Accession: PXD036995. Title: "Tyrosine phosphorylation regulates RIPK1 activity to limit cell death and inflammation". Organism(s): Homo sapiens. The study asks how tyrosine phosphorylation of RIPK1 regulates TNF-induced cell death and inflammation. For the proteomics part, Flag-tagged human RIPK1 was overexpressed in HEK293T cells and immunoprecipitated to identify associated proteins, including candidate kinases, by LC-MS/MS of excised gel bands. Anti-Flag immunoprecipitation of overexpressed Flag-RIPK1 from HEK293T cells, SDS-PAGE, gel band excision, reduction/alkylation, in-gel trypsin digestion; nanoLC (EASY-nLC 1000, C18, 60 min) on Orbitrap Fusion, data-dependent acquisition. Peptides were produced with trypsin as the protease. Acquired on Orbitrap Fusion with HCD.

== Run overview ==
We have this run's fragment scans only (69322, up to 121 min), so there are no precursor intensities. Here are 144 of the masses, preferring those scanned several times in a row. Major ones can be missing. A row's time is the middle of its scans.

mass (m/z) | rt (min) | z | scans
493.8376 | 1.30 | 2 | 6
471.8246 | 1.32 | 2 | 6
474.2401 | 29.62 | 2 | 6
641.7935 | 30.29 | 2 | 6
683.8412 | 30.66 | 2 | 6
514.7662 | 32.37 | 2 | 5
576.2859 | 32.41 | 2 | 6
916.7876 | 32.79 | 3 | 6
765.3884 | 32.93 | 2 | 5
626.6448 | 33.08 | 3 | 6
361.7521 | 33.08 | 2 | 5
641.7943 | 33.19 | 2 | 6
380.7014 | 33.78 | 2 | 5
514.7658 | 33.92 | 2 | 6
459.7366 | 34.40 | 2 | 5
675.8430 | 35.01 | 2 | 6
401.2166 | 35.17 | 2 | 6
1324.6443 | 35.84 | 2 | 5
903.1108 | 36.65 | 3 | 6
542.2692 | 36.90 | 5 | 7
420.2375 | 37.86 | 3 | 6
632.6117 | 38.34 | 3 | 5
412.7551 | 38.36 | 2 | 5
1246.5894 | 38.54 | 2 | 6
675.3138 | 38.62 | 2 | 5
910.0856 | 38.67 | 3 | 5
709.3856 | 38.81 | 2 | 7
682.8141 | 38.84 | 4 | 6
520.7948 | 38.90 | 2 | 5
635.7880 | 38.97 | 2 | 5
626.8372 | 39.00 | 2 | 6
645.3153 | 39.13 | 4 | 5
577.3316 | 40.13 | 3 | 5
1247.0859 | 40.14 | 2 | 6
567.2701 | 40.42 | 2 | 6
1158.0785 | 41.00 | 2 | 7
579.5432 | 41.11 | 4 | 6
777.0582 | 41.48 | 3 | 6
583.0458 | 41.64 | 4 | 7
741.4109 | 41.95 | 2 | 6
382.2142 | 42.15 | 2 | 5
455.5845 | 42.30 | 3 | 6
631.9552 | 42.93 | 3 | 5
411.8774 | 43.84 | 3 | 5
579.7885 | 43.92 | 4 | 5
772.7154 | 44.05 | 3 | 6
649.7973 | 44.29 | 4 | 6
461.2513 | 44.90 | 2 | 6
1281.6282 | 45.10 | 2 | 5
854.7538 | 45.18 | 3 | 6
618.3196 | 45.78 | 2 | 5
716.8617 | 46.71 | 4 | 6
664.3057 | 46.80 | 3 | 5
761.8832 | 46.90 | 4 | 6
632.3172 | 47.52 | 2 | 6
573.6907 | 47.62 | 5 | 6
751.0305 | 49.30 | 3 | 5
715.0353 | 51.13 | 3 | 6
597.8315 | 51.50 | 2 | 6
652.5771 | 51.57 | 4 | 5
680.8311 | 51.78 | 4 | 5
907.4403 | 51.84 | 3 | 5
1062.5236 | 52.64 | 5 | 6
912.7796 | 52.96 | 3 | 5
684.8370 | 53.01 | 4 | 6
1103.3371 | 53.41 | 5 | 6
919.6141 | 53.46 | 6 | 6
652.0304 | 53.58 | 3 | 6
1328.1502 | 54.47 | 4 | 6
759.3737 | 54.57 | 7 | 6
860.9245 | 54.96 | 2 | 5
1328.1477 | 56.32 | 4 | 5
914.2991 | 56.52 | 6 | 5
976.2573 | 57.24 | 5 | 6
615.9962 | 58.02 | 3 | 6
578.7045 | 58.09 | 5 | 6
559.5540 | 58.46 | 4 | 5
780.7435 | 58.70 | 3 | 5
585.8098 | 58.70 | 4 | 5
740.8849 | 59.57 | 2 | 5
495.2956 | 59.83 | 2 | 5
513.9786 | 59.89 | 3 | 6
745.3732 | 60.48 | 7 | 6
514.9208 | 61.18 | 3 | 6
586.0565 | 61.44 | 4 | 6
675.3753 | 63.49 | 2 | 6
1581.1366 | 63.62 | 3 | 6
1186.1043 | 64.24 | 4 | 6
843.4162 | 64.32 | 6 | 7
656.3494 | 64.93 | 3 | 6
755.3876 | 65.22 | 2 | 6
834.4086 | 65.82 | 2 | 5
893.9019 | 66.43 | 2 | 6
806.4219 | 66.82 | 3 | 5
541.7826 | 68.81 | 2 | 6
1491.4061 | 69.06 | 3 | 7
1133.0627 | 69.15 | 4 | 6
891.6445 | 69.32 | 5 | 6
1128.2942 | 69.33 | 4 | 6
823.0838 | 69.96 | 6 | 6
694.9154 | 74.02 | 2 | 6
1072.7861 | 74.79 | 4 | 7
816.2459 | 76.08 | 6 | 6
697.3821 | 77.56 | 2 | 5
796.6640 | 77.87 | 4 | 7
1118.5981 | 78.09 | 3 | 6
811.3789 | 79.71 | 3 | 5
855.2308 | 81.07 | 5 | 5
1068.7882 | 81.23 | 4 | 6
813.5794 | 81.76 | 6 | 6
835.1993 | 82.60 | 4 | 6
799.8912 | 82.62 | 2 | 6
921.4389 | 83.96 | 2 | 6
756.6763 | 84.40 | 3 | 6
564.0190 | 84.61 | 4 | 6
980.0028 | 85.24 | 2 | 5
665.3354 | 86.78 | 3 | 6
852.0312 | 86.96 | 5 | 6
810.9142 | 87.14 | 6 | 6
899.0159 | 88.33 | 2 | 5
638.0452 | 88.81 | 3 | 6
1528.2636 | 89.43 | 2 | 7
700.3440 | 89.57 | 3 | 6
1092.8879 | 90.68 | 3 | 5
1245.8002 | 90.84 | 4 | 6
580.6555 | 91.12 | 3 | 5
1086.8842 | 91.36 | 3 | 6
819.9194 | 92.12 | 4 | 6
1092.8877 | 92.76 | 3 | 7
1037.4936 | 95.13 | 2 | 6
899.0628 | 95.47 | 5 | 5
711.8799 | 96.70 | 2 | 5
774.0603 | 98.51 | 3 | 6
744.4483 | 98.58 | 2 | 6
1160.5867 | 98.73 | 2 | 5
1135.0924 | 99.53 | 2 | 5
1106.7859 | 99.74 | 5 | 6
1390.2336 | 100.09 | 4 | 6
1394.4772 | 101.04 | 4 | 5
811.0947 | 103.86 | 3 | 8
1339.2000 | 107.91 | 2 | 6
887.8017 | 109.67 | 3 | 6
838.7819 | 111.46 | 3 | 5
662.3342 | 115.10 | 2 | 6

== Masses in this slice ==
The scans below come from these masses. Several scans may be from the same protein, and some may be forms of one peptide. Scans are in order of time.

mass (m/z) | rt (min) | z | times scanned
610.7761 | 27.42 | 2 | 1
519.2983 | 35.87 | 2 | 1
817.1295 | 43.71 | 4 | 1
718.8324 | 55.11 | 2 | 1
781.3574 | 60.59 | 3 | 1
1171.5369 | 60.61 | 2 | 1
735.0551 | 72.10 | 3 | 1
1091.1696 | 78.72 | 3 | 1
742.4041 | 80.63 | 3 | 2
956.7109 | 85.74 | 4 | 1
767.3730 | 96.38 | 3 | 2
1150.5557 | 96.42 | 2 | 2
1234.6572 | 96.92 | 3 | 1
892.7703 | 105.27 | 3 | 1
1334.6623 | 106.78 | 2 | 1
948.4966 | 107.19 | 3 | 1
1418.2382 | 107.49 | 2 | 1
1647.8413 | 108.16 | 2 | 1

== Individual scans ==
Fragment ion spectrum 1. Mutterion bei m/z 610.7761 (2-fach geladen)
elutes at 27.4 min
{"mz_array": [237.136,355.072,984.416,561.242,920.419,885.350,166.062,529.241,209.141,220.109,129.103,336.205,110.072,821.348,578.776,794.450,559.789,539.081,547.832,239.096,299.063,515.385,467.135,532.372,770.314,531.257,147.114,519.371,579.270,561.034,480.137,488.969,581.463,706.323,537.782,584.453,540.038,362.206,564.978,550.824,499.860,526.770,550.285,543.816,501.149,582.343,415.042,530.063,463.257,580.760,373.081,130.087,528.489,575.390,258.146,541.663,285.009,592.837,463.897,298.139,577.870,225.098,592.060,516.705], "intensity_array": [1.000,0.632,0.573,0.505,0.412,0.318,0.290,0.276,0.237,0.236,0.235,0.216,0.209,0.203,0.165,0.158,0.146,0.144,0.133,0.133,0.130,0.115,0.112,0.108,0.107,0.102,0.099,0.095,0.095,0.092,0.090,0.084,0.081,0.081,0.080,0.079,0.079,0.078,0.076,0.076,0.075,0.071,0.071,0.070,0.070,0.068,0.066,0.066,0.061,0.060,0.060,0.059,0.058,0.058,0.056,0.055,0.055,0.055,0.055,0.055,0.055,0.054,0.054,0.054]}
Potential peptides: {"VHVDC[+57.0215]M[+15.9949]TSQK": "near certain, 99%"}
From: Multifunctional protein CAD (CAD, P27708)
Interpreted peaks: {"110.072": "immonium H", "129.103": "y1-H2O", "130.087": "y1-NH3", "147.114": "y1", "209.141": "a2", "237.136": "b2", "258.146": "y2-NH3", "336.205": "b3", "362.206": "y3", "463.257": "y4", "529.241": "y9-CH4SO^2+", "561.242": "y9^2+", "578.776": "precursor-CH4SO^2+", "706.323": "y6-CH4SO", "821.348": "y7-CH4SO", "885.350": "y7", "920.419": "y8-CH4SO", "984.416": "y8"}

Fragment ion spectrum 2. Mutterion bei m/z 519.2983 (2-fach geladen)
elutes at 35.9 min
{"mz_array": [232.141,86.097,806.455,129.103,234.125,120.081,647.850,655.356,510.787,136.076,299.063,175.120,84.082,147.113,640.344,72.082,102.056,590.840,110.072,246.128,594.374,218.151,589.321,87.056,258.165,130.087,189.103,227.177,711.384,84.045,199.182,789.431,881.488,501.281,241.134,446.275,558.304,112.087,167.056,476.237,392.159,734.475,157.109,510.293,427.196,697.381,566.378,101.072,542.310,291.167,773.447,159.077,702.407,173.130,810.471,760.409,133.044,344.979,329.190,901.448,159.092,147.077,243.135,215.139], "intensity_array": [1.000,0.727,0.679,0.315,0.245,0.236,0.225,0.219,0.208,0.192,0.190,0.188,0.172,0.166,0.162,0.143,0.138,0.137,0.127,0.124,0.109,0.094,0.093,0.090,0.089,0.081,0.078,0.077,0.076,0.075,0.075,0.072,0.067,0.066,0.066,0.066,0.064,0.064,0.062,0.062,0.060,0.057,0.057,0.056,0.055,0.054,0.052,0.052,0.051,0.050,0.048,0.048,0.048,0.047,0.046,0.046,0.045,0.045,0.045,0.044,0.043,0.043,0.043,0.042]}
Potential peptides: {"RGIPGLPDGR": "near certain, 99%"}
From: Multifunctional protein CAD (CAD, P27708)
Interpreted peaks: {"86.097": "immonium L/I", "112.087": "immonium R-NH3", "157.109": "y1-H2O", "175.120": "y1", "232.141": "y2", "427.196": "y4-NH3", "510.293": "precursor-H2O^2+", "510.787": "precursor-NH3^2+", "566.378": "a6", "594.374": "b6", "711.384": "y7", "789.431": "b8-NH3", "806.455": "b8", "881.488": "y9"}

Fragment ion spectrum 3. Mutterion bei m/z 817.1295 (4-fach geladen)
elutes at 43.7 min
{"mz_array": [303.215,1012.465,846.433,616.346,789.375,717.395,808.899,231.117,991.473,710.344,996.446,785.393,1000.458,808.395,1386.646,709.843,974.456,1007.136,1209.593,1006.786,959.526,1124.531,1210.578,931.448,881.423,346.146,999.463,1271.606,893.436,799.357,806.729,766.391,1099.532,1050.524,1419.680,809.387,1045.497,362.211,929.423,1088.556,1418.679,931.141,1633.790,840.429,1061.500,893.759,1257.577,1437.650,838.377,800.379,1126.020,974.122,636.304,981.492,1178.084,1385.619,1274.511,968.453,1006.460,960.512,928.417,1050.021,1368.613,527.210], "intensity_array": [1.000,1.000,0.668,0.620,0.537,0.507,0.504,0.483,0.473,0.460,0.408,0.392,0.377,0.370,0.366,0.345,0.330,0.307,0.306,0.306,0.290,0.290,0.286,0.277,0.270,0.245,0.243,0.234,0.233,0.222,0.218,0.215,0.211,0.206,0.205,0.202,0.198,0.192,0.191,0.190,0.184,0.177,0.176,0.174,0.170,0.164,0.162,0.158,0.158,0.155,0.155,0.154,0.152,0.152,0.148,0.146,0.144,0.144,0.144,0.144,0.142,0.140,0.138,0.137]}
Potential peptides: {"MVDENC[+57.0215]VGFDHTVKPVSDM[+15.9949]ELETPTDKR": "near certain, 99%"}
From: Multifunctional protein CAD (CAD, P27708)
Interpreted peaks: {"231.117": "b2", "303.215": "y2", "346.146": "b3", "616.346": "y5", "717.395": "y6", "806.729": "y21^3+", "808.395": "y14-H2O^2+", "808.899": "y14-H2O^2+ isotope", "846.433": "y7", "881.423": "y15^2+", "959.526": "y8", "974.122": "y25^3+", "974.456": "y25^3+ isotope", "981.492": "y17^2+", "1012.465": "y26^3+", "1045.497": "y27^3+", "1050.021": "y18^2+", "1050.524": "y18^2+ isotope", "1088.556": "y9", "1209.593": "y21^2+", "1437.650": "y12", "1633.790": "y14"}

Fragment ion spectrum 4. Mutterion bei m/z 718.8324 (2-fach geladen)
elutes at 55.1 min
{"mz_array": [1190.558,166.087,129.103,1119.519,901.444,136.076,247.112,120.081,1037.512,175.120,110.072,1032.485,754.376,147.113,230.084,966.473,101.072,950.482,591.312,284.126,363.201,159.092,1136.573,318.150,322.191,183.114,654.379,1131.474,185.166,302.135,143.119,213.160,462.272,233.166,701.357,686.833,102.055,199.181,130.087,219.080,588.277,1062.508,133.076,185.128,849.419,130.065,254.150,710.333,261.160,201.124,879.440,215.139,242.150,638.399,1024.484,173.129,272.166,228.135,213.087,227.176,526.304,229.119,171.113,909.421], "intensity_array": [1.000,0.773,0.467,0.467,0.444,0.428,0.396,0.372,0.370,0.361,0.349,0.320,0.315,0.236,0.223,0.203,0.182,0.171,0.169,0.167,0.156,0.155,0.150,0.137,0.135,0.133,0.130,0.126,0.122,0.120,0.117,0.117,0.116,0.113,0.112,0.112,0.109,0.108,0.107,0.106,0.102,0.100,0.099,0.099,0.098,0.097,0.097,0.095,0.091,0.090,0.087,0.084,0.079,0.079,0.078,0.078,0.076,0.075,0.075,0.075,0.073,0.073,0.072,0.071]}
Potential peptides: {"VM[+15.9949]ASMFYEVSTR": "near certain, 99%"}
From: Multifunctional protein CAD (CAD, P27708)
Interpreted peaks: {"102.055": "immonium E", "120.081": "immonium F", "136.076": "immonium Y", "175.120": "y1", "183.114": "b2-CH4SO", "247.112": "b2", "254.150": "b3-CH4SO", "318.150": "b3", "363.201": "y3", "462.272": "y4", "591.312": "y5", "686.833": "precursor-CH4SO^2+", "754.376": "y6", "901.444": "y7", "1032.485": "y8", "1119.519": "y9", "1190.558": "y10"}

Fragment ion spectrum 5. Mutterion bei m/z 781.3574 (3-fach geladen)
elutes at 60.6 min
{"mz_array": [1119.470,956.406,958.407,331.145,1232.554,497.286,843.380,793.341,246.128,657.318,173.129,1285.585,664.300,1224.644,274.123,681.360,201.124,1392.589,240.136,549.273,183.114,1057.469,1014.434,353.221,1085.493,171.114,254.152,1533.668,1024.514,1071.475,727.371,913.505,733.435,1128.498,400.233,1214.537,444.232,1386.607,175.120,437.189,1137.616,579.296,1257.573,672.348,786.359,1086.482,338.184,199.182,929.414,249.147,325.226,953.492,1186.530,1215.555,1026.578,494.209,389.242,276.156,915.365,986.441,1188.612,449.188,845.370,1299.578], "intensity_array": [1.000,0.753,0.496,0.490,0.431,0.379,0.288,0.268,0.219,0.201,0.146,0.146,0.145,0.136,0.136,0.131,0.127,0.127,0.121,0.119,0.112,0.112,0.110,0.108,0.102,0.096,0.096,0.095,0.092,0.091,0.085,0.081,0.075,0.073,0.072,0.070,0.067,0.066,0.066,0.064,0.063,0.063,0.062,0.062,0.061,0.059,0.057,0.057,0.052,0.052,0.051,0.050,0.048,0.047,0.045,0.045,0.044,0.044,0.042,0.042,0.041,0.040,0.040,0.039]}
Potential peptides: {"VTAVDWHFEEAVDGEC[+57.0215]PPQR": "near certain, 99%"}
From: Multifunctional protein CAD (CAD, P27708)
Interpreted peaks: {"173.129": "a2", "175.120": "y1", "183.114": "b2-H2O", "201.124": "b2", "249.147": "y4^2+", "254.152": "b3-H2O", "353.221": "b4-H2O", "400.233": "y3", "497.286": "y4", "657.318": "y5", "672.348": "b6", "786.359": "y6", "843.380": "y7", "958.407": "y8", "1057.469": "y9", "1071.475": "y18^2+", "1085.493": "b9", "1128.498": "y10", "1214.537": "b10", "1257.573": "y11", "1285.585": "b11", "1386.607": "y12", "1533.668": "y13"}
Further peaks fit a co-eluting peptide: GLC[+57.0215]LYYEDC[+57.0215]IEK [z=2] - b2 171.114, y2 276.156, b3 331.145, y3 389.242, b4 444.232, y4 549.273, y5 664.300, y6 793.341, y7 956.406, b8 1014.434, y8 1119.470, y9 1232.554, y10 1392.589

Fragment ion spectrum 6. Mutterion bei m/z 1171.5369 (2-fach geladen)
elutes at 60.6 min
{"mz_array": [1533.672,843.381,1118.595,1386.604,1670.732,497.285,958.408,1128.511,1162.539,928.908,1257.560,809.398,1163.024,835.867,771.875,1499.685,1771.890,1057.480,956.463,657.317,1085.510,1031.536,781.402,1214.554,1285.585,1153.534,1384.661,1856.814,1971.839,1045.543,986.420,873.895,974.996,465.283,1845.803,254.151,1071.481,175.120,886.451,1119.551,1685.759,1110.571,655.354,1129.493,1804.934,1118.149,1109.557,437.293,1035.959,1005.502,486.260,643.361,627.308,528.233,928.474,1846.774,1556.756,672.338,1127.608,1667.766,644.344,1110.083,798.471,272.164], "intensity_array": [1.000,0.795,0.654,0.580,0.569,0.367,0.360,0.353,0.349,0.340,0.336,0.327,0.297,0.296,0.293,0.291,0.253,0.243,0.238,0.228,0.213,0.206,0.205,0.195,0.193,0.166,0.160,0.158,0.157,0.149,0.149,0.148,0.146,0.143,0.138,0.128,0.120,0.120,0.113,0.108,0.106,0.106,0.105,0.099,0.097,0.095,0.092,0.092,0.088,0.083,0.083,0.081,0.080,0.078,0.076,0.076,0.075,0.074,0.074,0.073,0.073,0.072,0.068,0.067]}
Same neutral mass as scan 5, at another charge and at about the same time. Shared peaks include that scan's y7, y8, y9, y10, y11, y12, y13 and y18^2+.
Potential peptides: {"VTAVDWHFEEAVDGEC[+57.0215]PPQR": "near certain, 99%"}
From: Multifunctional protein CAD (CAD, P27708)
Interpreted peaks: {"175.120": "y1", "254.151": "b3-H2O", "272.164": "b3", "486.260": "b5", "497.285": "y4", "644.344": "a6", "657.317": "y5", "672.338": "b6", "781.402": "a7", "809.398": "b7", "835.867": "y14^2+", "843.381": "y7", "928.474": "a8", "928.908": "y15^2+", "956.463": "b8", "958.408": "y8", "986.420": "y16^2+", "1035.959": "y17^2+", "1057.480": "y9", "1071.481": "y18^2+", "1085.510": "b9", "1128.511": "y10", "1162.539": "precursor-H2O^2+", "1163.024": "precursor-NH3^2+", "1214.554": "b10", "1257.560": "y11", "1285.585": "b11", "1384.661": "b12", "1386.604": "y12", "1499.685": "b13", "1533.672": "y13", "1670.732": "y14", "1685.759": "b15", "1856.814": "y15", "1971.839": "y16"}

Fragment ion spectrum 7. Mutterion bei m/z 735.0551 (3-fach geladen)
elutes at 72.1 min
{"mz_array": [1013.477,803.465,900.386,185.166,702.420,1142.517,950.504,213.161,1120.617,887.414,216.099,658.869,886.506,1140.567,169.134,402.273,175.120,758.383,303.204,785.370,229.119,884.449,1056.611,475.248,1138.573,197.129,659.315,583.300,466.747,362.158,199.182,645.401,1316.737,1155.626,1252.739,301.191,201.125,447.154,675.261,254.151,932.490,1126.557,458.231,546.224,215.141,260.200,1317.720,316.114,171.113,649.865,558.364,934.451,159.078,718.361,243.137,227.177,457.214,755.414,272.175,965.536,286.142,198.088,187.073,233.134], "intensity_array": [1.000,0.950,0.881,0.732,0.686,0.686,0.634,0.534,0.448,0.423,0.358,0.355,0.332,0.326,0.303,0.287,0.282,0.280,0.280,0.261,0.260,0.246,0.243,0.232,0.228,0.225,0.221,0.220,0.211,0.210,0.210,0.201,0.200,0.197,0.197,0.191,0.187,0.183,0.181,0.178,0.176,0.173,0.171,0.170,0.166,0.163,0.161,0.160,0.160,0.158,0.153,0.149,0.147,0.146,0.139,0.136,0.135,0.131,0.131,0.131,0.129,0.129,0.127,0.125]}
Potential peptides: {"VIMGEEVEPVGLM[+15.9949]TGSGVVGVK": "near certain, 99%"}
From: Multifunctional protein CAD (CAD, P27708)
Interpreted peaks: {"169.134": "int PV-CO", "171.113": "int GL", "185.166": "a2", "187.073": "int GE", "197.129": "int PV", "201.125": "int EV-CO", "213.161": "b2", "229.119": "int EV", "254.151": "int PVG", "303.204": "y3", "316.114": "int GEE", "402.273": "y4", "447.154": "int MGEE", "466.747": "y10-H2O^2+", "558.364": "y6", "645.401": "y7", "649.865": "y14-H2O^2+", "658.869": "y14^2+", "659.315": "b6", "702.420": "y8", "758.383": "b7", "803.465": "y9", "886.506": "y10-CH4SO", "887.414": "b8", "932.490": "y10-H2O", "950.504": "y10", "1056.611": "y12-CH4SO", "1120.617": "y12", "1140.567": "b11", "1252.739": "y14-CH4SO", "1316.737": "y14"}
Further peaks fit a co-eluting peptide: TGGLEIDSDFGGFR [z=2] - b2 159.078, y1 175.120, b3 216.099, b5 458.231, y5 583.300, y8 900.386, y9 1013.477, y10 1142.517

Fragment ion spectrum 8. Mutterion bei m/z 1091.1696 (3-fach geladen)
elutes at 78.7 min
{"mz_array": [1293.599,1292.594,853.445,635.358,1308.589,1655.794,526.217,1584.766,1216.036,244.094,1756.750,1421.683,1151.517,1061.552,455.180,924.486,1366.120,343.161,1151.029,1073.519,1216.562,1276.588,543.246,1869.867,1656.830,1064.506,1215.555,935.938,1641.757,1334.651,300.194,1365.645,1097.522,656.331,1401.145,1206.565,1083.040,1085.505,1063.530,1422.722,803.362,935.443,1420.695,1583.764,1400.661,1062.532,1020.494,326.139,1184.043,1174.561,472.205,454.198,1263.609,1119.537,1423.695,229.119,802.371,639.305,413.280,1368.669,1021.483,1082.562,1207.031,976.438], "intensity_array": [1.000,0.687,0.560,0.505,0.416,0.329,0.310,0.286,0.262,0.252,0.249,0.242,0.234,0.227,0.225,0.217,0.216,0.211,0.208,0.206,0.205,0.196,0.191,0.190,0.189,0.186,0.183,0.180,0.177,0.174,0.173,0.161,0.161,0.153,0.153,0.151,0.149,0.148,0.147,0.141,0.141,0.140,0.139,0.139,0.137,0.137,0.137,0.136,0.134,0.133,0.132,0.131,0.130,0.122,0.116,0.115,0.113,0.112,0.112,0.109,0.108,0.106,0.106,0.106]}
Potential peptides: {"QDVEALWENM[+15.9949]AVIDC[+57.0215]FASDHAPHTLEEK": "near certain, 99%"}
From: Multifunctional protein CAD (CAD, P27708)
Interpreted peaks: {"229.119": "int VE", "244.094": "b2", "326.139": "b3-NH3", "343.161": "b3", "454.198": "b4-H2O", "455.180": "b4-NH3", "472.205": "b4", "526.217": "b5-NH3", "543.246": "b5", "639.305": "b6-NH3", "656.331": "b6", "853.445": "y7", "924.486": "y8", "935.443": "y16^2+", "935.938": "y16^2+ isotope", "976.438": "y17-NH3^2+", "1020.494": "y18^2+", "1061.552": "y9", "1085.505": "b9", "1151.029": "y20^2+", "1206.565": "y21-H2O^2+", "1207.031": "y21-NH3^2+", "1215.555": "y21^2+", "1263.609": "y11", "1276.588": "y22-CH4SO^2+", "1308.589": "y22^2+", "1334.651": "y12", "1400.661": "y24^2+", "1641.757": "y14", "1756.750": "y15", "1869.867": "y16"}
Further peaks fit a co-eluting peptide: SVLLLAYKPMEGNFEEIAR [z=2] - b3 300.194, b4 413.280, y9 1064.506, y12 1420.695, y13 1583.764

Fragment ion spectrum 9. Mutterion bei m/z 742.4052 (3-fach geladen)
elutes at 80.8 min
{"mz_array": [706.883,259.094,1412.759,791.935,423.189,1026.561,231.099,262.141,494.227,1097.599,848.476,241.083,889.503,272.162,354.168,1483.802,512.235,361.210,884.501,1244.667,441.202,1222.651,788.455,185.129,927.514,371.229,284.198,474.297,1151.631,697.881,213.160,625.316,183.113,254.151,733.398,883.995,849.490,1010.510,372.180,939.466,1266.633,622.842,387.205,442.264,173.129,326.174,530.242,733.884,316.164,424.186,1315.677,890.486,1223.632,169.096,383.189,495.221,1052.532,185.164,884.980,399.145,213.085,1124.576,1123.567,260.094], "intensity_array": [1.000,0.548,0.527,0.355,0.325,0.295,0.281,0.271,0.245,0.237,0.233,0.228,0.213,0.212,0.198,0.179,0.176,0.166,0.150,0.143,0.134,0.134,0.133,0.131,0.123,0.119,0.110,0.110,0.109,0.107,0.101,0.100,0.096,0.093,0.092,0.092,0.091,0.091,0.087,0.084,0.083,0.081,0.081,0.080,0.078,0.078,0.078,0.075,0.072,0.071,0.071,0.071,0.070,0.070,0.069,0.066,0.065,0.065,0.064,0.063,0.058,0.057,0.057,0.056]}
Potential peptides: {"EELSALVAPAFAHTSQVLVDK": "near certain, 99%"}
From: Multifunctional protein CAD (CAD, P27708)
Interpreted peaks: {"169.096": "int AP", "185.129": "int AL", "185.164": "int LV-CO", "213.160": "int LV", "231.099": "a2", "241.083": "b2-H2O", "254.151": "int LSA-H2O", "259.094": "b2", "262.141": "y2", "272.162": "int LSA", "284.198": "int ALV", "354.168": "b3-H2O", "361.210": "y3", "371.229": "int SALV", "372.180": "b3", "387.205": "int APAF", "441.202": "b4-H2O", "474.297": "y4", "512.235": "b5-H2O", "530.242": "b5", "622.842": "y11^2+", "625.316": "b6-H2O", "697.881": "y13-H2O^2+", "706.883": "y13^2+", "733.398": "y14-H2O^2+", "733.884": "y14-NH3^2+", "788.455": "y7", "791.935": "y15^2+", "848.476": "y16^2+", "883.995": "y17^2+", "884.501": "y17^2+ isotope", "889.503": "y8", "927.514": "y18^2+", "1026.561": "y9", "1097.599": "y10", "1244.667": "y11", "1412.759": "y13", "1483.802": "y14"}

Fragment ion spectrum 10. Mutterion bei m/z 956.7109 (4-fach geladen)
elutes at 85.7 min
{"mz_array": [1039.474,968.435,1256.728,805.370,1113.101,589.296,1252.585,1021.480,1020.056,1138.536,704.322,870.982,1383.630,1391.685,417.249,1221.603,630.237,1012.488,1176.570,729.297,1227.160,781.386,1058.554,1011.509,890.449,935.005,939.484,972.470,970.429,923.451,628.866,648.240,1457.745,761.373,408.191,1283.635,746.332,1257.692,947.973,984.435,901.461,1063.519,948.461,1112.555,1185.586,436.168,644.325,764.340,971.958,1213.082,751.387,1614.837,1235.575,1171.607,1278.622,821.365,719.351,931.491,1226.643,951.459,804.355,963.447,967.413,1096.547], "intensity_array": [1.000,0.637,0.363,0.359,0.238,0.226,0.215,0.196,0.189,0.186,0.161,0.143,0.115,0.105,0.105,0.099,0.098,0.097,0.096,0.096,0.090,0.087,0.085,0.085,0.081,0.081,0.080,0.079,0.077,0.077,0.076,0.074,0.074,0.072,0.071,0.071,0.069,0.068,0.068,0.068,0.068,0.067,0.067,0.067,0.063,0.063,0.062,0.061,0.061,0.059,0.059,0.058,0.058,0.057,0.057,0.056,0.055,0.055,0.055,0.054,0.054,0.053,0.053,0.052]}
Potential peptides: {"QFC[+57.0215]QTVGYPC[+57.0215]VVRPSYVLSGAAMNVAYTDGDLER": "very likely, 90%"}
From: Multifunctional protein CAD (CAD, P27708)
Interpreted peaks: {"417.249": "y3", "436.168": "b3", "589.296": "y5", "648.240": "b5-NH3", "704.322": "y6", "746.332": "b6-H2O", "764.340": "b6", "805.370": "y7", "821.365": "b7", "963.447": "b16-NH3^2+", "967.413": "b8-NH3", "968.435": "y8", "971.958": "b16^2+", "984.435": "b8", "1012.488": "b17-H2O^2+", "1021.480": "b17^2+", "1039.474": "y9", "1112.555": "b19-H2O^2+", "1138.536": "y10", "1176.570": "b21-H2O^2+", "1185.586": "b21^2+", "1235.575": "y11-NH3", "1252.585": "y11", "1283.635": "y24-NH3^2+", "1383.630": "y12"}

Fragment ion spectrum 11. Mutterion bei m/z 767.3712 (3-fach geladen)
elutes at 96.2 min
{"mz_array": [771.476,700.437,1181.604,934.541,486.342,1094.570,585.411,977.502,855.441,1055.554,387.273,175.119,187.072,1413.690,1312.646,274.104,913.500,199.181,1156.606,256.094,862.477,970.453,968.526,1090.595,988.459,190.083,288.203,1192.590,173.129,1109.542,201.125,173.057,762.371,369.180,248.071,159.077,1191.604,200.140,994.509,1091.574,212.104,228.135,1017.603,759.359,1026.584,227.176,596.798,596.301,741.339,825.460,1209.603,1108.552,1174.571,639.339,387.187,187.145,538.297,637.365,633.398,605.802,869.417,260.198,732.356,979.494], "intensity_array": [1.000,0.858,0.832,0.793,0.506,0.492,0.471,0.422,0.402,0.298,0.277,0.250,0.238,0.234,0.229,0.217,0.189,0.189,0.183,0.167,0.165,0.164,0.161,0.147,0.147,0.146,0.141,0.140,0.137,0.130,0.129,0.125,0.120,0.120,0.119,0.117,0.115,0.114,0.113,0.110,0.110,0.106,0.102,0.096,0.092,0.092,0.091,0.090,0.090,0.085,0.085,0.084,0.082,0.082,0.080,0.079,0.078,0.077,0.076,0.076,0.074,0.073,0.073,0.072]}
Potential peptides: {"GESLADSVQTMSC[+57.0215]YADVVVLR": "near certain, 99%"}
From: Multifunctional protein CAD (CAD, P27708)
Interpreted peaks: {"159.077": "a2", "173.129": "int SL-CO", "175.119": "y1", "187.072": "b2", "200.140": "int VQ-CO", "201.125": "int SL", "228.135": "int VQ", "248.071": "int SC[+57.0215]", "256.094": "b3-H2O", "274.104": "b3", "288.203": "y2", "369.180": "b4-H2O", "387.187": "b4", "387.273": "y3", "486.342": "y4", "585.411": "y5", "700.437": "y6", "741.339": "b8-H2O", "759.359": "b8", "762.371": "y13-H2O^2+", "771.476": "y7", "934.541": "y8", "970.453": "b10-H2O", "988.459": "b10", "1094.570": "y9", "1181.604": "y10", "1312.646": "y11", "1413.690": "y12"}
Further peaks fit a co-eluting peptide: IITHPNFNGNTLDNDIM[+15.9949]LIK [z=3] - b2 227.176, y2 260.198, y7 862.477, y8 977.502, b9 994.509, b10 1108.552, b11 1209.603

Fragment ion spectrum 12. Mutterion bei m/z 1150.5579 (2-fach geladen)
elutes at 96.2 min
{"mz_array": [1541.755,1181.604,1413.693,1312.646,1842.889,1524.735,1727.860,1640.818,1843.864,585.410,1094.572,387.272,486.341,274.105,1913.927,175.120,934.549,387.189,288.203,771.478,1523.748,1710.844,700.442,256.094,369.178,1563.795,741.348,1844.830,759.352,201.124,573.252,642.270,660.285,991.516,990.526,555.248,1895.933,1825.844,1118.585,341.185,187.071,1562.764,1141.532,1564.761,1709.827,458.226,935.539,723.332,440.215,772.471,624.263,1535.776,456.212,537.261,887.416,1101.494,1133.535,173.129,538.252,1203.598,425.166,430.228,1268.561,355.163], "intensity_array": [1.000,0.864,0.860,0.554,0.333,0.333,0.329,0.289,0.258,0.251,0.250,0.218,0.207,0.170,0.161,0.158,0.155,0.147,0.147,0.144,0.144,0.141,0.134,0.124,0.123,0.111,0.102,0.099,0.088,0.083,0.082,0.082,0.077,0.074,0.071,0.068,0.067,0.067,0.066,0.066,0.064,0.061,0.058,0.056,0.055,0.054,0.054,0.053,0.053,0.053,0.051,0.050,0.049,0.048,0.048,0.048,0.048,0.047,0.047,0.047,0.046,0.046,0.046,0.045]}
The same neutral mass as scan 11, at another charge and at about the same time. Recurring here: scan 11's y5, y6, y7, y8, y9, y10, y11 and y12.
Potential peptides: {"GESLADSVQTMSC[+57.0215]YADVVVLR": "near certain, 99%"}
From: Multifunctional protein CAD (CAD, P27708)
Interpreted peaks: {"173.129": "int SL-CO", "175.120": "y1", "187.071": "b2", "201.124": "int SL", "256.094": "b3-H2O", "274.105": "b3", "288.203": "y2", "369.178": "b4-H2O", "387.189": "b4", "387.272": "y3", "430.228": "a5", "440.215": "b5-H2O", "458.226": "b5", "486.341": "y4", "555.248": "b6-H2O", "573.252": "b6", "585.410": "y5", "642.270": "b7-H2O", "660.285": "b7", "700.442": "y6", "741.348": "b8-H2O", "759.352": "b8", "771.478": "y7", "887.416": "b9", "934.549": "y8", "1094.572": "y9", "1101.494": "b11-H2O", "1181.604": "y10", "1312.646": "y11", "1413.693": "y12", "1523.748": "y13-H2O", "1524.735": "y13-NH3", "1541.755": "y13", "1640.818": "y14", "1709.827": "y15-H2O", "1710.844": "y15-NH3", "1727.860": "y15", "1825.844": "y16-NH3", "1842.889": "y16", "1913.927": "y17"}

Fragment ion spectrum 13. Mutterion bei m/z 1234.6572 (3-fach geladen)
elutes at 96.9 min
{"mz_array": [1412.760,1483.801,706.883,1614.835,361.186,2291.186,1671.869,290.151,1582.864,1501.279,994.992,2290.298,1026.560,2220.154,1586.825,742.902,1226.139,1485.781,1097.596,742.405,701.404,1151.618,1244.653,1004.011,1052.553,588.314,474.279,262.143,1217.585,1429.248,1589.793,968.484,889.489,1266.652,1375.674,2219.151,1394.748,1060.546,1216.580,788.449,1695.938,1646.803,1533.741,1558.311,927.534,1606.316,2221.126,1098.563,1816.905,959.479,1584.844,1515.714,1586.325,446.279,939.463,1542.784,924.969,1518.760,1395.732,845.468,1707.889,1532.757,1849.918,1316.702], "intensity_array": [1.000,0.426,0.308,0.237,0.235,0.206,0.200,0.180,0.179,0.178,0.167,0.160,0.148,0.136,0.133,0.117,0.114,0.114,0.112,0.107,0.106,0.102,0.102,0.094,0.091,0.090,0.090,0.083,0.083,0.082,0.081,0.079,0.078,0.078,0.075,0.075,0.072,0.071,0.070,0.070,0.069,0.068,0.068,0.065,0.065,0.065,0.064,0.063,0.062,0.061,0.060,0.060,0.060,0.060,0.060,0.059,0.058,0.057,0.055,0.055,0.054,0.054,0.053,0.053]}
Compared with scan 9, this peptide measures about 1476.76 Da heavier. The peaks in common include that scan's y7, y8, y9, y10, y11, y13, y13^2+ and y14.
Potential peptides: {"AAFALGGLGSGFASNREELSALVAPAFAHTSQVLVDK": "near certain, 99%"}
From: Multifunctional protein CAD (CAD, P27708)
Interpreted peaks: {"262.143": "y2", "290.151": "b3", "361.186": "b4", "446.279": "a5", "474.279": "b5", "588.314": "b7", "701.404": "b8", "706.883": "y13^2+", "742.405": "y14^2+", "742.902": "y14^2+ isotope", "788.449": "y7", "845.468": "b10", "889.489": "y8", "924.969": "b19^2+", "959.479": "b20-H2O^2+", "968.484": "b20^2+", "994.992": "b21-H2O^2+", "1004.011": "b21^2+", "1026.560": "y9", "1060.546": "b22^2+", "1097.596": "y10", "1244.653": "y11", "1394.748": "y13-H2O", "1395.732": "y13-NH3", "1412.760": "y13", "1429.248": "y27^2+", "1483.801": "y14", "1501.279": "b31^2+", "1582.864": "y15", "1586.325": "y31^2+", "1586.825": "y31^2+ isotope", "1589.793": "b17-NH3", "1606.316": "b33-NH3^2+", "1614.835": "b33^2+", "1695.938": "y16", "2219.151": "b23", "2220.154": "b23 isotope"}

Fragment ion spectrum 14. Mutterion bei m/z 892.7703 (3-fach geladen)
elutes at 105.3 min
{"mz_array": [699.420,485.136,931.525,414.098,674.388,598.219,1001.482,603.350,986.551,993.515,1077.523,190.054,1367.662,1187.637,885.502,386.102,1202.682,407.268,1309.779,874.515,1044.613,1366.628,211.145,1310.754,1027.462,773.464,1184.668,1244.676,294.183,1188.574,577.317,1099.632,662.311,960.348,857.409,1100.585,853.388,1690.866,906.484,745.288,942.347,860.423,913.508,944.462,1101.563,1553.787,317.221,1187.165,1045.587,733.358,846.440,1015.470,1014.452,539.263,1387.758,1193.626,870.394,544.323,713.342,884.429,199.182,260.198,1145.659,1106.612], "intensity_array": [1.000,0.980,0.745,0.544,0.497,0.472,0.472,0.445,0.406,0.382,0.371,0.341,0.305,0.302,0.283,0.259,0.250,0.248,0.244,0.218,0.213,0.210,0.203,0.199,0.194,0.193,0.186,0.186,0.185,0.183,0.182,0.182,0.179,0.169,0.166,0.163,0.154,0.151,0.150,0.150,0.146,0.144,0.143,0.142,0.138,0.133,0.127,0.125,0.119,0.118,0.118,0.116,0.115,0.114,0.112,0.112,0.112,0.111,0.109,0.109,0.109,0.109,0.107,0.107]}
Potential peptides: {"C[+47.9847]DFALFLGASSENAGTLGTVAGSAAGLK": "very likely, 85%"}
From: Multifunctional protein CAD (CAD, P27708)
Interpreted peaks: {"260.198": "y2", "317.221": "y3", "386.102": "a3", "414.098": "b3", "485.136": "b4", "598.219": "b5", "603.350": "y7", "674.388": "y8", "745.288": "b6", "773.464": "y9", "874.515": "y10", "913.508": "y11-H2O", "931.525": "y11", "1044.613": "y12", "1145.659": "y13", "1184.668": "y14-H2O", "1202.682": "y14", "1387.758": "y16", "1690.866": "y19"}

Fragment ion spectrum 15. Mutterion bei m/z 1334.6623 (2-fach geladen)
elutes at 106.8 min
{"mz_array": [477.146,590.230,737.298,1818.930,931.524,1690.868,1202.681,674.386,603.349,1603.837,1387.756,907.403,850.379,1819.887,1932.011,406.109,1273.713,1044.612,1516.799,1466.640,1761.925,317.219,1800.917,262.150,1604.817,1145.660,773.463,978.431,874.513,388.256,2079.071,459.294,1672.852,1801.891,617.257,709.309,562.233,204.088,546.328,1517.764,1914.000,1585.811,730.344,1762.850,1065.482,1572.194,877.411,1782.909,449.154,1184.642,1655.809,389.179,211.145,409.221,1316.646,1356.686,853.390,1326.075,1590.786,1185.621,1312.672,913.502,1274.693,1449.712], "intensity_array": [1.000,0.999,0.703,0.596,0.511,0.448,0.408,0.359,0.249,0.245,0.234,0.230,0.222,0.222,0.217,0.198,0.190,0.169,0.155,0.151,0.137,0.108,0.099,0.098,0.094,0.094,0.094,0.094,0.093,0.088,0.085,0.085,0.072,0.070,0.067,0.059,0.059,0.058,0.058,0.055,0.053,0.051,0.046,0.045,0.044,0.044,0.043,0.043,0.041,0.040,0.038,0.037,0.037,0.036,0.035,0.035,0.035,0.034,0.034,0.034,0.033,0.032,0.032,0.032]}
Against scan 14, this peptide measures about 7.98 Da lighter. The peaks in common include scan 14's y9, y10, y11, y12, y13, y14, y16 and y19. Moved by the same mass: scan 14's b3 to 406.109, b4 to 477.146, b5 to 590.230, b6 to 737.298.
Potential peptides: {"C[+39.9949]DFALFLGASSENAGTLGTVAGSAAGLK": "likely, 70%"}
From: Multifunctional protein CAD (CAD, P27708), if the peptide is right
Interpreted peaks: {"317.219": "y3", "388.256": "y4", "406.109": "b3", "449.154": "a4", "459.294": "y5", "477.146": "b4", "546.328": "y6", "562.233": "a5", "590.230": "b5", "603.349": "y7", "674.386": "y8", "709.309": "a6", "737.298": "b6", "773.463": "y9", "850.379": "b7", "874.513": "y10", "907.403": "b8", "913.502": "y11-H2O", "931.524": "y11", "978.431": "b9", "1044.612": "y12", "1065.482": "b10", "1145.660": "y13", "1202.681": "y14", "1273.713": "y15", "1387.756": "y16", "1466.640": "b14", "1516.799": "y17", "1585.811": "y18-H2O", "1603.837": "y18", "1672.852": "y19-H2O", "1690.868": "y19", "1761.925": "y20", "1800.917": "y21-H2O", "1801.891": "y21-NH3", "1818.930": "y21", "1914.000": "y22-H2O", "1932.011": "y22", "2079.071": "y23"}

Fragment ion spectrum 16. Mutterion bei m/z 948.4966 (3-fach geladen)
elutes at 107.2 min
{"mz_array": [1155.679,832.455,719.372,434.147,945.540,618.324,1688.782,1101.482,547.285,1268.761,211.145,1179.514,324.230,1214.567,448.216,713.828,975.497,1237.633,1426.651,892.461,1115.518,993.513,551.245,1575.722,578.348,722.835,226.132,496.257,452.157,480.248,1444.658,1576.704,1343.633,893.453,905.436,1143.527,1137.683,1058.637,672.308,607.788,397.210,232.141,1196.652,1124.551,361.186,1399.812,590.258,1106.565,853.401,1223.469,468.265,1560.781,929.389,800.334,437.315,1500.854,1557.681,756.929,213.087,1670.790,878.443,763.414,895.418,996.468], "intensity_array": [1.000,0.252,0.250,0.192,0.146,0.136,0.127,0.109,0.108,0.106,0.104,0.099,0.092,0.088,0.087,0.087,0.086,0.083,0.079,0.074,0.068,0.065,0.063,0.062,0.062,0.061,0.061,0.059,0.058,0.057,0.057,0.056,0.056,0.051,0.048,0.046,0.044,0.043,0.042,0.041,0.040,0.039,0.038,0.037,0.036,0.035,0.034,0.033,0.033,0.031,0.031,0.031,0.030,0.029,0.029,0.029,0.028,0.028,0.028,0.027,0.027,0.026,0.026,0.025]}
Potential peptides: {"C[+47.9847]GSRPPPGFPGLETMLPLLLTAVSEGR": "very likely, 85%"}
From: Multifunctional protein CAD (CAD, P27708)
Interpreted peaks: {"211.145": "int LP", "232.141": "y2", "324.230": "int LPL", "361.186": "y3", "397.210": "int PGLE", "434.147": "b4-H2O", "437.315": "int LPLL", "448.216": "y4", "452.157": "b4", "496.257": "int PPPGF", "547.285": "y5", "551.245": "b11^2+", "578.348": "y11^2+", "607.788": "b12^2+", "618.324": "y6", "672.308": "b13^2+", "713.828": "b14-H2O^2+", "719.372": "y7", "722.835": "b14^2+", "800.334": "b8", "832.455": "y8", "929.389": "b9-H2O", "945.540": "y9", "1101.482": "b11", "1155.679": "y11", "1196.652": "y23^2+", "1214.567": "b12", "1268.761": "y12", "1399.812": "y13", "1426.651": "b14-H2O", "1444.658": "b14", "1500.854": "y14", "1557.681": "b15-H2O", "1670.790": "b16-H2O", "1688.782": "b16"}

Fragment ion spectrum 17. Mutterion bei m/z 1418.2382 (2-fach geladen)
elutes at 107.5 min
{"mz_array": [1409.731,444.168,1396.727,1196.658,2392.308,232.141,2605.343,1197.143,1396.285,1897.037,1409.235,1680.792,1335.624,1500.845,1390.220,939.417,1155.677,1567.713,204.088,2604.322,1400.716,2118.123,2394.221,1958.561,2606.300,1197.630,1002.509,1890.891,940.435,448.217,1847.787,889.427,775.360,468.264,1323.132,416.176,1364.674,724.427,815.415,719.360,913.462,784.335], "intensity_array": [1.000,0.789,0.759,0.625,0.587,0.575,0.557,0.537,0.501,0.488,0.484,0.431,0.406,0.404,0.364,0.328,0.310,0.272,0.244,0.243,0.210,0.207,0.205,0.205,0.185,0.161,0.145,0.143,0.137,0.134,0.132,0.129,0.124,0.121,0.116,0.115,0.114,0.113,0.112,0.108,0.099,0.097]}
Potential peptides: {"C[+39.9949]GSRPPPGFPGLETMLPLLLTAVSEGR": "long shot, 35%"}
From: Multifunctional protein CAD (CAD, P27708), if the peptide is right
Interpreted peaks: {"232.141": "y2", "444.168": "b4", "448.217": "y4", "719.360": "y7", "775.360": "b15-H2O^2+", "889.427": "b17^2+", "939.417": "b9", "1002.509": "b19^2+", "1155.677": "y11", "1196.658": "y23^2+", "1335.624": "b13", "1409.235": "precursor-H2O^2+", "1409.731": "precursor-NH3^2+", "1500.845": "y14", "1567.713": "b15", "1680.792": "b16", "1897.037": "y18", "2392.308": "y23", "2604.322": "b25", "2605.343": "b25 isotope"}

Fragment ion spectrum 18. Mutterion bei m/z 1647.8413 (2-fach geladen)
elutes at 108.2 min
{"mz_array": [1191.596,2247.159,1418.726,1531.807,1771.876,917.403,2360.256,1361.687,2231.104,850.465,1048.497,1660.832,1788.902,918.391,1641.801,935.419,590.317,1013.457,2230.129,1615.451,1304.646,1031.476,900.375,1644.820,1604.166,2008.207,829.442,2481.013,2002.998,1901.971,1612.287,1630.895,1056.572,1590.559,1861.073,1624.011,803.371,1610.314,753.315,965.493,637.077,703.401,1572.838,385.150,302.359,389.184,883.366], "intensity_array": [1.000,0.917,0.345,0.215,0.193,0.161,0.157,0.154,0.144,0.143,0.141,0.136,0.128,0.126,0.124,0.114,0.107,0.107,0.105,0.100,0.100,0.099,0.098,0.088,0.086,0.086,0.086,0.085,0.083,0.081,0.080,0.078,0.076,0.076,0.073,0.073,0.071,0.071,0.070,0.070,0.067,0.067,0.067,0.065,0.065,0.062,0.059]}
Potential peptides: {"NLNEDTTFLPFTLQELGGLPEDFLNSLEK": "near certain, 99%"}
From: Thimet oligopeptidase (THOP1, P52888)
Interpreted peaks: {"590.317": "y5", "703.401": "y6", "850.465": "y7", "917.403": "b8-H2O", "918.391": "b8-NH3", "935.419": "b8", "965.493": "y8", "1031.476": "b9-NH3", "1048.497": "b9", "1191.596": "y10", "1361.687": "y12", "1418.726": "y13", "1531.807": "y14", "1660.832": "y15", "1771.876": "y16-NH3", "1788.902": "y16", "1901.971": "y17", "2002.998": "y18", "2230.129": "y20-NH3", "2247.159": "y20", "2360.256": "y21"}

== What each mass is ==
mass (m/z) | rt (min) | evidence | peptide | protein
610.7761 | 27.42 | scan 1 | VHVDC[+57.0215]M[+15.9949]TSQK | CAD
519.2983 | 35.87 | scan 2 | RGIPGLPDGR | CAD
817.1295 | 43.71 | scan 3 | MVDENC[+57.0215]VGFDHTVKPVSDM[+15.9949]ELETPTDKR | CAD
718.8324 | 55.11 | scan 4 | VM[+15.9949]ASMFYEVSTR | CAD
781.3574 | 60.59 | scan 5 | VTAVDWHFEEAVDGEC[+57.0215]PPQR | CAD
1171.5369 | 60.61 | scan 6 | VTAVDWHFEEAVDGEC[+57.0215]PPQR | CAD
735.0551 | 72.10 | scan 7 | VIMGEEVEPVGLM[+15.9949]TGSGVVGVK | CAD
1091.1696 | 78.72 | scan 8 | QDVEALWENM[+15.9949]AVIDC[+57.0215]FASDHAPHTLEEK | CAD
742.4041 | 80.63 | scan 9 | EELSALVAPAFAHTSQVLVDK | CAD
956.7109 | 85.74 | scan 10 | QFC[+57.0215]QTVGYPC[+57.0215]VVRPSYVLSGAAMNVAYTDGDLER | CAD
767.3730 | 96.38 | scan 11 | GESLADSVQTMSC[+57.0215]YADVVVLR | CAD
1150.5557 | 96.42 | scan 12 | GESLADSVQTMSC[+57.0215]YADVVVLR | CAD
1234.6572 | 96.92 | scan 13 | AAFALGGLGSGFASNREELSALVAPAFAHTSQVLVDK | CAD
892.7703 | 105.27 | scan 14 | C[+47.9847]DFALFLGASSENAGTLGTVAGSAAGLK | CAD
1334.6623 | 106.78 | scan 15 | C[+39.9949]DFALFLGASSENAGTLGTVAGSAAGLK (uncertain) | CAD, if the peptide is right
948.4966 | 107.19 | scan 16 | C[+47.9847]GSRPPPGFPGLETMLPLLLTAVSEGR | CAD
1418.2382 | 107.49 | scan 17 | C[+39.9949]GSRPPPGFPGLETMLPLLLTAVSEGR (only a guess) | CAD, if the peptide is right
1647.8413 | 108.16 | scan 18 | NLNEDTTFLPFTLQELGGLPEDFLNSLEK | THOP1

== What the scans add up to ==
- Scans 1, 2, 3, 4, 5, 6, 7, 8, 9, 10, 11, 12, 13, 14 and 16: 13 peptides of Multifunctional protein CAD (CAD, P27708). These scans cover residues 556-592, 782-809, 1076-1109, 1241-1262, 1359-1378, 1451-1460, 1529-1556, 1668-1722, 1839-1848, 1964-1975 and 2004-2024 of its 2225 residues. Scans 15 and 17 may belong here too.